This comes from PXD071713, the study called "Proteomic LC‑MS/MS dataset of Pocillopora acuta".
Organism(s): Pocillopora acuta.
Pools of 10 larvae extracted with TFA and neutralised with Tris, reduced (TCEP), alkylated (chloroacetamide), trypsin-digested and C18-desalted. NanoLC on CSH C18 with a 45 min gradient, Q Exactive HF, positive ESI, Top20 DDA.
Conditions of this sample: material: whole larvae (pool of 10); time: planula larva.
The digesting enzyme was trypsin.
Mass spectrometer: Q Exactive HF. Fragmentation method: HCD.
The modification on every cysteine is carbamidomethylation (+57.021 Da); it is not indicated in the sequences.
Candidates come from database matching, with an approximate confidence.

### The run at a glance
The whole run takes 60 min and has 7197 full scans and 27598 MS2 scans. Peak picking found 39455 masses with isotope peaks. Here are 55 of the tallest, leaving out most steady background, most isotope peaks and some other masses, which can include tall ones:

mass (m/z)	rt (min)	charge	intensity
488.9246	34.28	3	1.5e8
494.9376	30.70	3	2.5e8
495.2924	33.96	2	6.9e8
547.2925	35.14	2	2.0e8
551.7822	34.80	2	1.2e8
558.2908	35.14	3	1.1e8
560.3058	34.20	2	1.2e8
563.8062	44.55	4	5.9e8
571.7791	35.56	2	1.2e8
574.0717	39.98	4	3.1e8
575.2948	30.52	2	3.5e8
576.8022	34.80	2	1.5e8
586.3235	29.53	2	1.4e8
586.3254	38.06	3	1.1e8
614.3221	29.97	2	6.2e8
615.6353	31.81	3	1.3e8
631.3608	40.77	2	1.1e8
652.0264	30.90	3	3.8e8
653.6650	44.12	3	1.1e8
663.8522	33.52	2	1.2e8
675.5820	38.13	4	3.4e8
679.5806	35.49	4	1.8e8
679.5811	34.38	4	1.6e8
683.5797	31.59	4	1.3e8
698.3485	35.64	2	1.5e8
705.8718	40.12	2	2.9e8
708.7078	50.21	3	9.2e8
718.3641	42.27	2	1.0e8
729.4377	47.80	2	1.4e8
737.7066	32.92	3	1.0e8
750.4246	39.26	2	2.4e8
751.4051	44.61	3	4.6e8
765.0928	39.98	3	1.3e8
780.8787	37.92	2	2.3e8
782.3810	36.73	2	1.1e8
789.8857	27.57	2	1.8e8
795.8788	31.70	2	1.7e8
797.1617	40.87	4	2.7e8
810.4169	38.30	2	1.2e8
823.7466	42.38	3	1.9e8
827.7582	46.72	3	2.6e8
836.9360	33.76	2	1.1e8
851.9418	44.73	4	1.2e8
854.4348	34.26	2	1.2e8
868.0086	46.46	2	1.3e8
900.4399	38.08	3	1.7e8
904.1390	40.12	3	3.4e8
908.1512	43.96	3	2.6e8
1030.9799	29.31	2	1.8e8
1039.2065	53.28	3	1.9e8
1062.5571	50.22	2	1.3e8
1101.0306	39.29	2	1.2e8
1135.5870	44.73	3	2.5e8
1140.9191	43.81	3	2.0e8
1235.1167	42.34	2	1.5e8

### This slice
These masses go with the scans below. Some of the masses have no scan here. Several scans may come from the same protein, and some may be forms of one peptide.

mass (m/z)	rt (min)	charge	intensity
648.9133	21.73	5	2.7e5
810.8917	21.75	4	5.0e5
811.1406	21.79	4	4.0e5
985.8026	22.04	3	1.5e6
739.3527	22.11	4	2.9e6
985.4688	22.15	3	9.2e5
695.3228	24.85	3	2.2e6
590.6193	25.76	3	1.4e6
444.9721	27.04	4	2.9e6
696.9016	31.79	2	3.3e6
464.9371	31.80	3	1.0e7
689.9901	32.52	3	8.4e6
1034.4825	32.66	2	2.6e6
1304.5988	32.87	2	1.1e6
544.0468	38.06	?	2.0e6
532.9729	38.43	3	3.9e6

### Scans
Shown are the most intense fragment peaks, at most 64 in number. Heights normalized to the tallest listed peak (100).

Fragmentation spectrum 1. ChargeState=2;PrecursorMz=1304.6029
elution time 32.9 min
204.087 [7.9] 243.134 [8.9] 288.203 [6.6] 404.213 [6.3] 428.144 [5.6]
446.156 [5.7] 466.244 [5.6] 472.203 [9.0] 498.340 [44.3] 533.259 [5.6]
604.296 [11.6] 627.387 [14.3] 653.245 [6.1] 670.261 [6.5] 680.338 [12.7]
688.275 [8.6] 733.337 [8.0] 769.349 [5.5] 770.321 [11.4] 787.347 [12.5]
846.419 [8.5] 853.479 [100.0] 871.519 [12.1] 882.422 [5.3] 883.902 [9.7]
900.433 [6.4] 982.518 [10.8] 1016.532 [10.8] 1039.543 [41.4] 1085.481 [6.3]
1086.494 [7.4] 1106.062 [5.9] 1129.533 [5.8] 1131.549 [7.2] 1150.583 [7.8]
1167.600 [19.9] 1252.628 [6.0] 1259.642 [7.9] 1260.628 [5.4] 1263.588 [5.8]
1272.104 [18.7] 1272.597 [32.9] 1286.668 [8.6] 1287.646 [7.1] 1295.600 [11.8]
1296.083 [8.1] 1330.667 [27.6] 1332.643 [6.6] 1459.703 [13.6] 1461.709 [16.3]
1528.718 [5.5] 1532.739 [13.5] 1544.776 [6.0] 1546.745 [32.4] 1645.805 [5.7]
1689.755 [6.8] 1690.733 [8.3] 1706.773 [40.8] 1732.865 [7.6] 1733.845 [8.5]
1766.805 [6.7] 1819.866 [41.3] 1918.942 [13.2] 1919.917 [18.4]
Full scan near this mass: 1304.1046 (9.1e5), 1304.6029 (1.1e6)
Interpreted peaks: [(288.20, "y2 +IR"), (498.34, "y4 +PI"), (627.39, "y5 +E"), (853.48, "y7 +PE"), (982.52, "y8 +E"), (1039.54, "y9 +G"), (1167.60, "y10 +Q"), (1330.67, "y11 +Y"), (1459.70, "y12 +E"), (1546.75, "y13 +S"), (1706.77, "y14 +C"), (1819.87, "y15 +L"), (1918.94, "y16 +V"), (243.13, "b2 +LE"), (472.20, "b4 +ND"), (688.28, "b6 +SE"), (787.35, "b7 +V"), (900.43, "b8 +L"), (1150.58, "y10-NH3"), (1528.72, "y13-H2O"), (1689.76, "y14-NH3"), (670.26, "b6-H2O"), (770.32, "b7-NH3"), (882.42, "b8-H2O"), (446.16, "int(ENDS)")]
Possible peptides:
1) LENDSEVLCSEYQGEPEEPIIR at M+2 [99%]

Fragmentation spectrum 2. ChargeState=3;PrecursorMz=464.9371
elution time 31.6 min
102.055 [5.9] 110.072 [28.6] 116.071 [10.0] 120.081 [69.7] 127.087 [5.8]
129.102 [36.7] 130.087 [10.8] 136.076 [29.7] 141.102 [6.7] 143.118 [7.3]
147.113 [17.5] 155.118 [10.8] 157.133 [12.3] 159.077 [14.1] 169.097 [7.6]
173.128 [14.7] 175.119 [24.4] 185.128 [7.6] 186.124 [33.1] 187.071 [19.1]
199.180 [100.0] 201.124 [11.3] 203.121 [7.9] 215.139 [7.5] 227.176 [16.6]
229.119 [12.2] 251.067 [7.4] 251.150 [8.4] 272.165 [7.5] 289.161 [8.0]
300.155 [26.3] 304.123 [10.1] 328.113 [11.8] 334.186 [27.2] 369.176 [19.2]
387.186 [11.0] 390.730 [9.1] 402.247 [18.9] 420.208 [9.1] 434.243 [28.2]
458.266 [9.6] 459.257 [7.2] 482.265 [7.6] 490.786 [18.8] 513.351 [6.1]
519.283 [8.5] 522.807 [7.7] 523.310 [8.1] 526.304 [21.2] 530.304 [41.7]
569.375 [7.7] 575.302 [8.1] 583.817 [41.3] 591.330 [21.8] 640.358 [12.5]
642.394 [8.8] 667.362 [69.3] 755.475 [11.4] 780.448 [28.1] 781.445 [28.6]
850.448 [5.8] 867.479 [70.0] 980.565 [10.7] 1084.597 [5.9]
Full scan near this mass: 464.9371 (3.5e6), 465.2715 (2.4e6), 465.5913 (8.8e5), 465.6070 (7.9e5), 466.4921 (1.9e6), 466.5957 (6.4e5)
Interpreted peaks: [(175.12, "y1 +R"), (289.16, "y2 +N"), (402.25, "y3 +L"), (530.30, "y4 +Q"), (667.36, "y5 +H"), (334.19, "y5 2+"), (780.45, "y6 +L"), (390.73, "y6 2+"), (867.48, "y7 +S"), (434.24, "y7 2+"), (980.57, "y8 +L"), (490.79, "y8 2+"), (526.30, "y9 2+ +A"), (583.82, "y10 2+ +D"), (640.36, "y11 2+ +L"), (227.18, "b2 +LL"), (850.45, "y7-NH3"), (575.30, "y10-NH3 2+"), (199.18, "a2"), (459.26, "p-NH3 3+"), (157.13, "int(AL-CO)"), (159.08, "int(DA-CO)"), (173.13, "int(LS-CO)"), (185.13, "int(AL)"), (187.07, "int(DA)"), (201.12, "int(LS)"), (229.12, "int(LD)"), (251.15, "int(LH)"), (300.16, "int(LDA)"), (387.19, "int(DALS)"), (110.07, "Imm-H")]
Possible peptides:
1) LLDALSLHQLNR [99%]

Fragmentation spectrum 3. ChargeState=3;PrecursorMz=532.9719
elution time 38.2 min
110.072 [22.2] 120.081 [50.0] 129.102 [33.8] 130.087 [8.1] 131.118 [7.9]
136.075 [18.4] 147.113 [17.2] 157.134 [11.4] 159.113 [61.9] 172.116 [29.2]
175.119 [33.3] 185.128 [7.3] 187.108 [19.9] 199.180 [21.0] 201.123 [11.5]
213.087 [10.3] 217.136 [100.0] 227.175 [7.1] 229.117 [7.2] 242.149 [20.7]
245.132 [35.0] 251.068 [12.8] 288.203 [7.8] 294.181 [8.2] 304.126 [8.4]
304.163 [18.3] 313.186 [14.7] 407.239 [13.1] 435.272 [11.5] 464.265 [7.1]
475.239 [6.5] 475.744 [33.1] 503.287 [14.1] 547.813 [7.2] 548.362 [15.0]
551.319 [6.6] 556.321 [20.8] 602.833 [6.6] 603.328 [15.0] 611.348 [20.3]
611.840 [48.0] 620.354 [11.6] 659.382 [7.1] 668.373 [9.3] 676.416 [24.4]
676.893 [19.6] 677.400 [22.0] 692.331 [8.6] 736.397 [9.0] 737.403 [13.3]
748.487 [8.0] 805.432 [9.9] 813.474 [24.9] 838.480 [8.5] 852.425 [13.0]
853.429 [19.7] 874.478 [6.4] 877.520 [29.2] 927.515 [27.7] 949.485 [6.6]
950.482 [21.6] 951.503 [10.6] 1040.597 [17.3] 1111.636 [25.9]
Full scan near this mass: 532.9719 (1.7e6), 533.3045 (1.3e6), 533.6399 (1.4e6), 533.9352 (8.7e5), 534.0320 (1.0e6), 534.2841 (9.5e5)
Interpreted peaks: [(175.12, "y1 +R"), (288.20, "y2 +I"), (435.27, "y3 +F"), (548.36, "y4 +L"), (676.42, "y5 +Q"), (813.47, "y6 +H"), (407.24, "y6 2+"), (927.52, "y7 +N"), (464.27, "y7 2+"), (1040.60, "y8 +L"), (1111.64, "y9 +A"), (556.32, "y9 2+"), (620.35, "y10 2+ +Q"), (676.89, "y11 2+ +I"), (245.13, "b2 +ML"), (659.38, "y5-NH3"), (547.81, "y9-NH3 2+"), (611.84, "y10-NH3 2+"), (668.37, "y11-NH3 2+"), (217.14, "a2"), (157.13, "int(AL-CO)"), (185.13, "int(AL)"), (199.18, "int(LI-CO)"), (227.18, "int(LI)"), (242.15, "int(IQ)"), (313.19, "int(IQA)"), (110.07, "Imm-H"), (120.08, "Imm-F"), (677.40, "y11 2+ iso1")]
Possible peptides:
1) MLIQALNHQLFIR [99%]

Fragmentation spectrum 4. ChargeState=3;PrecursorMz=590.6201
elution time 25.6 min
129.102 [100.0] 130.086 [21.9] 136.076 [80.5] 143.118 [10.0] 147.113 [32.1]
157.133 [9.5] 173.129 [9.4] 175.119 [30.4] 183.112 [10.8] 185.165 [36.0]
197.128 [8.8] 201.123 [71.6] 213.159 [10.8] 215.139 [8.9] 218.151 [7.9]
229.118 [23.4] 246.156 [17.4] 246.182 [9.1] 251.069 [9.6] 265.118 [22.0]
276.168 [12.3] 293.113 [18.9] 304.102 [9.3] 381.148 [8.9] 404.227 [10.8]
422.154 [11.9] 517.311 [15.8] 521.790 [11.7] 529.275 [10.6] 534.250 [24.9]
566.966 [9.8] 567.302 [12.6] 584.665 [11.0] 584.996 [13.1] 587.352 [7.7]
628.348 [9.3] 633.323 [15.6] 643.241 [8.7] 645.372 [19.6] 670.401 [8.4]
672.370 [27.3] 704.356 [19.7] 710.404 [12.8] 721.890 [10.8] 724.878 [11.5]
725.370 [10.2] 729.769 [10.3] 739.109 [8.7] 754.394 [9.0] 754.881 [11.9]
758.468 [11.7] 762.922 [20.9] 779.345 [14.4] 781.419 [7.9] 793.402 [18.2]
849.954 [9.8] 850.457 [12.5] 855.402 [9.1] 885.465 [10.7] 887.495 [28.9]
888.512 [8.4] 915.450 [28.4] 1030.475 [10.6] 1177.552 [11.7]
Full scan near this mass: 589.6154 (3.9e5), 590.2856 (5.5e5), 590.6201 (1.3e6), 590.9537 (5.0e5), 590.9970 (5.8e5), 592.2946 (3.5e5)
Interpreted peaks: [(175.12, "y1 +R"), (276.17, "y2 +T"), (534.25, "y4 +EE"), (633.32, "y5 +V"), (704.36, "y6 +A"), (915.45, "y8 +PN"), (1030.48, "y9 +D"), (1177.55, "y10 +F"), (779.35, "y14 2+"), (213.16, "b2 +LV"), (855.40, "b8"), (185.17, "a2"), (381.15, "int(DAGH)")]
Possible peptides:
1) LVDAGHFDPNAVEETR [99%]

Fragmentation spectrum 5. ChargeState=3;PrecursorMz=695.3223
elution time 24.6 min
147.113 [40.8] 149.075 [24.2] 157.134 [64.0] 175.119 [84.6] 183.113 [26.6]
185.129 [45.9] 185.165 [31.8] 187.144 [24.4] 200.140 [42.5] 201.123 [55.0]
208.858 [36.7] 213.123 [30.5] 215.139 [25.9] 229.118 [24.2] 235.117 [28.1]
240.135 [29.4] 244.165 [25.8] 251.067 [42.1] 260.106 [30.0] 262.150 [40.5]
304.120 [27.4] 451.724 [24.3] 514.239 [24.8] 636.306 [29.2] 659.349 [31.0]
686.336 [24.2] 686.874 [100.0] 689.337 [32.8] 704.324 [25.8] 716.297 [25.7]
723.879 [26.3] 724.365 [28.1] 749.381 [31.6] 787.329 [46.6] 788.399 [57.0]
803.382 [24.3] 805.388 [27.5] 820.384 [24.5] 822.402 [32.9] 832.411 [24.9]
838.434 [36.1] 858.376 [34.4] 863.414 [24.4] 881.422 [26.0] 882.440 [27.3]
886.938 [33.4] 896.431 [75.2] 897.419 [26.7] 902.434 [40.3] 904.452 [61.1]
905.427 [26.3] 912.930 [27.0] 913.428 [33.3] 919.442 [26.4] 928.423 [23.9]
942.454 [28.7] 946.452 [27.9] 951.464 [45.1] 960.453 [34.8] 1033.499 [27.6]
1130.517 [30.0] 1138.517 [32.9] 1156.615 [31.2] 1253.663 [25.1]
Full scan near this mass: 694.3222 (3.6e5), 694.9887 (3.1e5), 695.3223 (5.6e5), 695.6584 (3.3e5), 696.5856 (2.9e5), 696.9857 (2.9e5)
Interpreted peaks: [(175.12, "y1 +R"), (636.31, "y5"), (749.38, "y6 +I"), (896.43, "y7 +M(+15.99)"), (1138.52, "y9 +NQ"), (805.39, "y13 2+"), (912.93, "y15 2+ +TN"), (260.11, "b2 +MQ"), (928.42, "b8-H2O"), (913.43, "y15 2+ iso1")]
Possible peptides:
1) MQTNDDKINQM(+15.99)IQFADR [90%]

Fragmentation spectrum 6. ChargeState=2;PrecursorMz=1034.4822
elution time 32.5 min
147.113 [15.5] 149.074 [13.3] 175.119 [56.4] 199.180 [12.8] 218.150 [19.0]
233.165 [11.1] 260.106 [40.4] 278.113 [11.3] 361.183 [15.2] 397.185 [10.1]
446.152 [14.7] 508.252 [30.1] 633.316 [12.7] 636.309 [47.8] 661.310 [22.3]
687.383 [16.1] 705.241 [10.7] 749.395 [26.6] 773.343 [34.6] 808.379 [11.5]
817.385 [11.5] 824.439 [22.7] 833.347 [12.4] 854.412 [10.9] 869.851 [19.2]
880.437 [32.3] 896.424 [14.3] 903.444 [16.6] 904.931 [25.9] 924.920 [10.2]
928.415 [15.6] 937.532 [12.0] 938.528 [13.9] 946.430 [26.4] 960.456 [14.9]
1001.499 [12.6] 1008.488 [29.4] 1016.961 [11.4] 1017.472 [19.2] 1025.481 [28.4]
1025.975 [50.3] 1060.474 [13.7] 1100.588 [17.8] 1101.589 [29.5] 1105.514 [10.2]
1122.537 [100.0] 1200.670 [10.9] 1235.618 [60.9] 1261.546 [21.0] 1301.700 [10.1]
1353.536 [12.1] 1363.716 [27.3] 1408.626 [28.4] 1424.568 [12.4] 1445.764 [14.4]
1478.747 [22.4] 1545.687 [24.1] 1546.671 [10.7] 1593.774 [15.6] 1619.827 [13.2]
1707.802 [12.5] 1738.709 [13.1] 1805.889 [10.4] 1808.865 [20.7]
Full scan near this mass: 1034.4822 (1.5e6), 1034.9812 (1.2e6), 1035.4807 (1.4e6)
Against scan 5, the neutral mass is about 16.00 Da lighter. Shared peaks include that scan's b2, y1, y5 and y6. Shifted by that mass, divided by the ion's charge: that scan's y7 to 880.44, y9 to 1122.54, y15 2+ to 904.93.
Interpreted peaks: [(175.12, "y1 +R"), (361.18, "y3 +AD"), (508.25, "y4 +F"), (636.31, "y5 +Q"), (749.40, "y6 +I"), (880.44, "y7 +M"), (1008.49, "y8 +Q"), (1122.54, "y9 +N"), (1235.62, "y10 +I"), (1363.72, "y11 +K"), (1478.75, "y12 +D"), (1593.77, "y13 +D"), (1808.87, "y15 +TN"), (904.93, "y15 2+"), (260.11, "b2 +MQ"), (833.35, "b7"), (946.43, "b8 +I"), (1060.47, "b9 +N"), (1707.80, "b14"), (1105.51, "y9-NH3"), (896.42, "y15-NH3 2+"), (960.46, "y16-NH3 2+"), (928.42, "b8-H2O"), (1025.48, "p-H2O 2+"), (1025.98, "p-NH3 2+"), (446.15, "int(TNDD)")]
Possible peptides:
1) MQTNDDKINQMIQFADR [99%]

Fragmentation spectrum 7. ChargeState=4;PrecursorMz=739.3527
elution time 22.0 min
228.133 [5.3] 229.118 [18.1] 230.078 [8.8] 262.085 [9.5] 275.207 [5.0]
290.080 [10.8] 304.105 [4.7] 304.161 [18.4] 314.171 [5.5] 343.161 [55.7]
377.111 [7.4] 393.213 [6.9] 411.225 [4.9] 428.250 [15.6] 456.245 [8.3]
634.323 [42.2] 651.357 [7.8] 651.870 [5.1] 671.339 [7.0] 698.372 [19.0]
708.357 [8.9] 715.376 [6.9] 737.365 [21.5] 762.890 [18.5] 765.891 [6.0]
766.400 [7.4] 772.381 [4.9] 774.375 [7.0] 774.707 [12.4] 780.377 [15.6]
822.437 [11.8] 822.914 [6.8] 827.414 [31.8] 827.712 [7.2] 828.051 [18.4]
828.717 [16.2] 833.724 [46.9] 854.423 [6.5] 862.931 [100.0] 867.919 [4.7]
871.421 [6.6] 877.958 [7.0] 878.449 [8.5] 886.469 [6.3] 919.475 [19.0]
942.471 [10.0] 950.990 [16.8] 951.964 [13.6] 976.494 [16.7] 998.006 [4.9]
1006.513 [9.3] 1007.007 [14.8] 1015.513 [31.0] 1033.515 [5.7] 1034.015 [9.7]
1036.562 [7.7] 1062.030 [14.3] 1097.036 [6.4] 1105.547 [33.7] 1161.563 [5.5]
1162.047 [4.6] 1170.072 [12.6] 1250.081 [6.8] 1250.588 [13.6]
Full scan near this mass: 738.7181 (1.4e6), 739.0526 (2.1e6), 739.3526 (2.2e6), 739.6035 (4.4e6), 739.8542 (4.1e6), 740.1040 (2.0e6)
Interpreted peaks: [(304.16, "y2 +ER"), (772.38, "y6"), (634.32, "y10 2+"), (698.37, "y11 2+ +K"), (762.89, "y12 2+ +E"), (827.41, "y13 2+ +E"), (862.93, "y14 2+ +A"), (919.48, "y15 2+ +I"), (976.49, "y16 2+ +N"), (1033.52, "y17 2+ +N"), (1062.03, "y18 2+ +G"), (708.36, "y18 3+"), (1105.55, "y19 2+ +S"), (737.37, "y19 3+"), (1170.07, "y20 2+ +E"), (780.38, "y20 3+"), (1250.08, "y21 2+ +C"), (833.72, "y21 3+"), (871.42, "y22 3+ +I"), (229.12, "b2 +LD"), (343.16, "b3 +N"), (456.25, "b4 +I"), (854.42, "y14-NH3 2+"), (1097.04, "y19-NH3 2+"), (1161.56, "y20-NH3 2+"), (428.25, "a4"), (228.13, "int(NI)"), (230.08, "int(DN)"), (262.09, "int(CE-CO)"), (290.08, "int(CE)"), (314.17, "int(IAE)"), (377.11, "int(CES)"), (1034.02, "y17 2+ iso1"), (1250.59, "y21 2+ iso1")]
Possible peptides:
1) LDNICESGNNIAEEKPQNRPEIEER [99%]

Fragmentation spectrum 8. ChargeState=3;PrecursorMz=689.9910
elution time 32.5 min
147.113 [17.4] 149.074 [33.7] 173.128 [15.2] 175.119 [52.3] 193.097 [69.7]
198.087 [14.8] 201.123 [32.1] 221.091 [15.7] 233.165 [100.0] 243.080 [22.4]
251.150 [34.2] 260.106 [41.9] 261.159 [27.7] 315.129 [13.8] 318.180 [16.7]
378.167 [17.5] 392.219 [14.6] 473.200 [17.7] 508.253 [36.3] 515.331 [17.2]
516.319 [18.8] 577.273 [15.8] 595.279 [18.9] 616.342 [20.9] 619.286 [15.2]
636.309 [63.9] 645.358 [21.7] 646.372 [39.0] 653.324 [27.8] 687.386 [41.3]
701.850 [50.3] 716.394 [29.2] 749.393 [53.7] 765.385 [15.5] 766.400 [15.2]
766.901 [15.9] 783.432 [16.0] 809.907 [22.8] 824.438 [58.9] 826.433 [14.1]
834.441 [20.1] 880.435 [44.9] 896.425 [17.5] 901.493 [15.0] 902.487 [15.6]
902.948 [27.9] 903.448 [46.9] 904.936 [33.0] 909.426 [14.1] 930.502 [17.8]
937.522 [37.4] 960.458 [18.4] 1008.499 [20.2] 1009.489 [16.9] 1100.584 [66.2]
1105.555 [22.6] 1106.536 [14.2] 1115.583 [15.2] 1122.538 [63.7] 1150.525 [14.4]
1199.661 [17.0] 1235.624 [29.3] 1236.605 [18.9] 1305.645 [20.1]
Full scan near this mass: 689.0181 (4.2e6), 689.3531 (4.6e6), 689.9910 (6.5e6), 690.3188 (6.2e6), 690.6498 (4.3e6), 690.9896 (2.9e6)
Same neutral mass as scan 6, in a different charge state and at about the same time. Recurring here: that scan's y4, y5, y6, y7, y8, y9, y10 and y15 2+.
Interpreted peaks: [(175.12, "y1 +R"), (508.25, "y4 +FAD"), (636.31, "y5 +Q"), (749.39, "y6 +I"), (880.44, "y7 +M"), (1008.50, "y8 +Q"), (1122.54, "y9 +N"), (1235.62, "y10 +I"), (904.94, "y15 2+"), (260.11, "b2 +MQ"), (619.29, "y5-NH3"), (896.43, "y15-NH3 2+"), (960.46, "y16-NH3 2+"), (243.08, "b2-NH3"), (473.20, "int(NDDK)")]
Possible peptides:
1) MQTNDDKINQMIQFADR [99%]

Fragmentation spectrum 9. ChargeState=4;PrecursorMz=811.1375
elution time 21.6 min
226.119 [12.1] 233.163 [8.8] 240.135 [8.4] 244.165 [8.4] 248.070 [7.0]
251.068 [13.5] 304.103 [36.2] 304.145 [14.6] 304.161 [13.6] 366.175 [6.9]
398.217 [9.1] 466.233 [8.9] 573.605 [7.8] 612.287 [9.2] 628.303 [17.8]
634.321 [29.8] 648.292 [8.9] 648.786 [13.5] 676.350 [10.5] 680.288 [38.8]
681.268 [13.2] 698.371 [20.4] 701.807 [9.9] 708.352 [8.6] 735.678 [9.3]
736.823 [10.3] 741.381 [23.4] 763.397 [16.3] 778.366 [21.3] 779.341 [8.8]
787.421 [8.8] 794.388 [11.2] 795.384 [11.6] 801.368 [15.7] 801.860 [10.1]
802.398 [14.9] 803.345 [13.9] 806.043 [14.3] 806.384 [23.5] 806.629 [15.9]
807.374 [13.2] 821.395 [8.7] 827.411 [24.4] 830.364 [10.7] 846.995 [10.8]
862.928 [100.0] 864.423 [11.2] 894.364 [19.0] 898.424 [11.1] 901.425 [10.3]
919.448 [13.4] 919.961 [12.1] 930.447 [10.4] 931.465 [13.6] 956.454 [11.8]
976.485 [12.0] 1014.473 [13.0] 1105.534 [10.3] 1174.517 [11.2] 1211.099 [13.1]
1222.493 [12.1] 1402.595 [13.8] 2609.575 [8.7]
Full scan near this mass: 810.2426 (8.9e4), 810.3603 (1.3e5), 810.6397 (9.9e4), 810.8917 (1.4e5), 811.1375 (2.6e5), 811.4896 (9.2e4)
Interpreted peaks: [(304.16, "y2 +ER"), (634.32, "y10 2+"), (698.37, "y11 2+ +K"), (827.41, "y13 2+ +EE"), (862.93, "y14 2+ +A"), (976.49, "y16 2+ +NI"), (708.35, "y18 3+ +GN"), (1105.53, "y19 2+ +S"), (628.30, "b5"), (741.38, "b6 +I"), (901.43, "b7 +C"), (1174.52, "b10 +ESG"), (1402.60, "b12 +NN"), (701.81, "b12 2+"), (806.38, "p-NH3 4+"), (806.63, "p-NH3 4+ iso1")]
Possible peptides:
1) ERLDNICESGNNIAEEKPQNRPEIEER at M+2 [98%]

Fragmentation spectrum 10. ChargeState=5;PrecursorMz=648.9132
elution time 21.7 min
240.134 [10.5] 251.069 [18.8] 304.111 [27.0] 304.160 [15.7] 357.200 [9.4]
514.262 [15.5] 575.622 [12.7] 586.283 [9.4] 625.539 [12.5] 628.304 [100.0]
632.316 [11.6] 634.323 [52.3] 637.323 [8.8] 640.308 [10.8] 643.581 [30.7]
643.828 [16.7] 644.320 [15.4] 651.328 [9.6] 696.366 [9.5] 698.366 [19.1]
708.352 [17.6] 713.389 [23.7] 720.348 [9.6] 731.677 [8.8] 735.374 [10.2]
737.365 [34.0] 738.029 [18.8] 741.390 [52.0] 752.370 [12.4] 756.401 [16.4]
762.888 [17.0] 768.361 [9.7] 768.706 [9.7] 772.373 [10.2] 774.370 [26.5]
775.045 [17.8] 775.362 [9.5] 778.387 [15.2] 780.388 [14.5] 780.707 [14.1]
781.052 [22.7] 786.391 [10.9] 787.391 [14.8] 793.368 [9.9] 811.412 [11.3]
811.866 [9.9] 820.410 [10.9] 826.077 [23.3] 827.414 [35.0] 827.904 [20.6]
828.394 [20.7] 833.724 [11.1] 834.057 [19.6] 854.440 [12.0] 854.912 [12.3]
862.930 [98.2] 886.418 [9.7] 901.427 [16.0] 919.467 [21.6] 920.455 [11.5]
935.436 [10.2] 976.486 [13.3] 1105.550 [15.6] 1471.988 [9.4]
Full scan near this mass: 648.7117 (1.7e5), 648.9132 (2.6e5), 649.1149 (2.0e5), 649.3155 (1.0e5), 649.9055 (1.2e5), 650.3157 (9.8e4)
Interpreted peaks: [(304.16, "y2 +ER"), (772.37, "y6"), (634.32, "y10 2+"), (698.37, "y11 2+ +K"), (762.89, "y12 2+ +E"), (827.41, "y13 2+ +E"), (862.93, "y14 2+ +A"), (575.62, "y14 3+"), (919.47, "y15 2+ +I"), (976.49, "y16 2+ +N"), (651.33, "y16 3+"), (708.35, "y18 3+ +GN"), (1105.55, "y19 2+ +S"), (737.37, "y19 3+"), (780.39, "y20 3+ +E"), (833.72, "y21 3+ +C"), (514.26, "b4"), (628.30, "b5 +N"), (741.39, "b6 +I"), (901.43, "b7 +C"), (713.39, "a6"), (834.06, "y21 3+ iso1")]
Possible peptides:
1) ERLDNICESGNNIAEEKPQNRPEIEER at M+1 [98%]

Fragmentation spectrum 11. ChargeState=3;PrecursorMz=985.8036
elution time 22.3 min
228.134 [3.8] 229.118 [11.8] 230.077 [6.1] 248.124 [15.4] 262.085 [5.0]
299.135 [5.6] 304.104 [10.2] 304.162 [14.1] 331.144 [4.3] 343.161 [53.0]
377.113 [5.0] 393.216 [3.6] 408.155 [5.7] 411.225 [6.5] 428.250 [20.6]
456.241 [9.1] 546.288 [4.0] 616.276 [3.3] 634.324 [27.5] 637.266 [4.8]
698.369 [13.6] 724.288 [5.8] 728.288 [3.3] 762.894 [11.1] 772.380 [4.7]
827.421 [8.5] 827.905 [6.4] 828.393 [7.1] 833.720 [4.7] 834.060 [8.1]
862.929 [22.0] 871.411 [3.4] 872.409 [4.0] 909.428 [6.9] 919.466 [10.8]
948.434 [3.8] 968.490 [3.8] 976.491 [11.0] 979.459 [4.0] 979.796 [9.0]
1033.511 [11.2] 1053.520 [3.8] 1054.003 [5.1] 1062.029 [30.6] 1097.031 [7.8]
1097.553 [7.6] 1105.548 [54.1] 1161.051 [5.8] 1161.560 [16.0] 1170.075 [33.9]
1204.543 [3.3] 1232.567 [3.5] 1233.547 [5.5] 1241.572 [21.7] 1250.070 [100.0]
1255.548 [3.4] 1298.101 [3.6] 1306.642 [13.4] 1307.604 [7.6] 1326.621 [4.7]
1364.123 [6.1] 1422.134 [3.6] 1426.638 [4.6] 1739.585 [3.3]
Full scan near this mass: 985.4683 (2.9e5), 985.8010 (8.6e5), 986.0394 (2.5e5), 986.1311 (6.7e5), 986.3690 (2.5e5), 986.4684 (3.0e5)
Interpreted peaks: [(304.16, "y2 +ER"), (546.29, "y4 +IE"), (772.38, "y6 +PE"), (634.32, "y10 2+"), (698.37, "y11 2+ +K"), (762.89, "y12 2+ +E"), (827.42, "y13 2+ +E"), (862.93, "y14 2+ +A"), (919.47, "y15 2+ +I"), (976.49, "y16 2+ +N"), (1033.51, "y17 2+ +N"), (1062.03, "y18 2+ +G"), (1105.55, "y19 2+ +S"), (1170.08, "y20 2+ +E"), (1250.07, "y21 2+ +C"), (1306.64, "y22 2+ +I"), (871.41, "y22 3+"), (909.43, "y23 3+ +N"), (229.12, "b2 +LD"), (343.16, "b3 +N"), (456.24, "b4 +I"), (616.28, "b5 +C"), (1053.52, "y18-NH3 2+"), (1097.03, "y19-NH3 2+"), (1161.05, "y20-H2O 2+"), (1161.56, "y20-NH3 2+"), (1241.57, "y21-NH3 2+"), (1298.10, "y22-NH3 2+"), (728.29, "b6-NH3"), (948.43, "b17-NH3 2+"), (428.25, "a4"), (979.46, "p-H2O 3+"), (979.80, "p-NH3 3+"), (228.13, "int(NI)"), (230.08, "int(DN)"), (377.11, "int(CES)")]
Possible peptides:
1) LDNICESGNNIAEEKPQNRPEIEER at M+1 [99%]

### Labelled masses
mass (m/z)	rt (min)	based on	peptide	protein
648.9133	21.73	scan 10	ERLDNICESGNNIAEEKPQNRPEIEER at M+1	Spectrin beta chain (A0AAU9X0S5)
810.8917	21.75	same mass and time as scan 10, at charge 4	ERLDNICESGNNIAEEKPQNRPEIEER at M+1	Spectrin beta chain (A0AAU9X0S5)
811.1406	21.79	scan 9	ERLDNICESGNNIAEEKPQNRPEIEER at M+2	Spectrin beta chain (A0AAU9X0S5)
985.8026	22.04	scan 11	LDNICESGNNIAEEKPQNRPEIEER at M+1	Spectrin beta chain (A0AAU9X0S5)
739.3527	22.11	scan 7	LDNICESGNNIAEEKPQNRPEIEER	Spectrin beta chain (A0AAU9X0S5)
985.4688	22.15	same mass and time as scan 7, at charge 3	LDNICESGNNIAEEKPQNRPEIEER	Spectrin beta chain (A0AAU9X0S5)
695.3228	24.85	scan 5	MQTNDDKINQM(+15.99)IQFADR	Spectrin beta chain (A0AAU9X0S5)
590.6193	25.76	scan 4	LVDAGHFDPNAVEETR	Spectrin beta chain (A0AAU9X0S5)
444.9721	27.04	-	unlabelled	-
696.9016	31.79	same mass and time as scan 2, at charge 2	LLDALSLHQLNR	Spectrin beta chain (A0AAU9X0S5)
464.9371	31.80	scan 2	LLDALSLHQLNR	Spectrin beta chain (A0AAU9X0S5)
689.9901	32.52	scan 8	MQTNDDKINQMIQFADR	Spectrin beta chain (A0AAU9X0S5)
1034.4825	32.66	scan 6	MQTNDDKINQMIQFADR	Spectrin beta chain (A0AAU9X0S5)
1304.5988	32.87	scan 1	LENDSEVLCSEYQGEPEEPIIR at M+2	Spectrin beta chain (A0AAU9X0S5)
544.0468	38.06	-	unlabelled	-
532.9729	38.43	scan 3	MLIQALNHQLFIR	Spectrin beta chain (A0AAU9X0S5)

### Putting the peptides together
- Scans 1, 2, 3, 4, 5, 6, 7, 8, 9, 10 and 11: 7 peptides of Spectrin beta chain (PMEA_00014507, A0AAU9X0S5, Pocillopora meandrina). These scans cover residues 880-891, 1055-1076, 1206-1218, 1260-1276, 1397-1423 and 1515-1530 of its 2393 residues.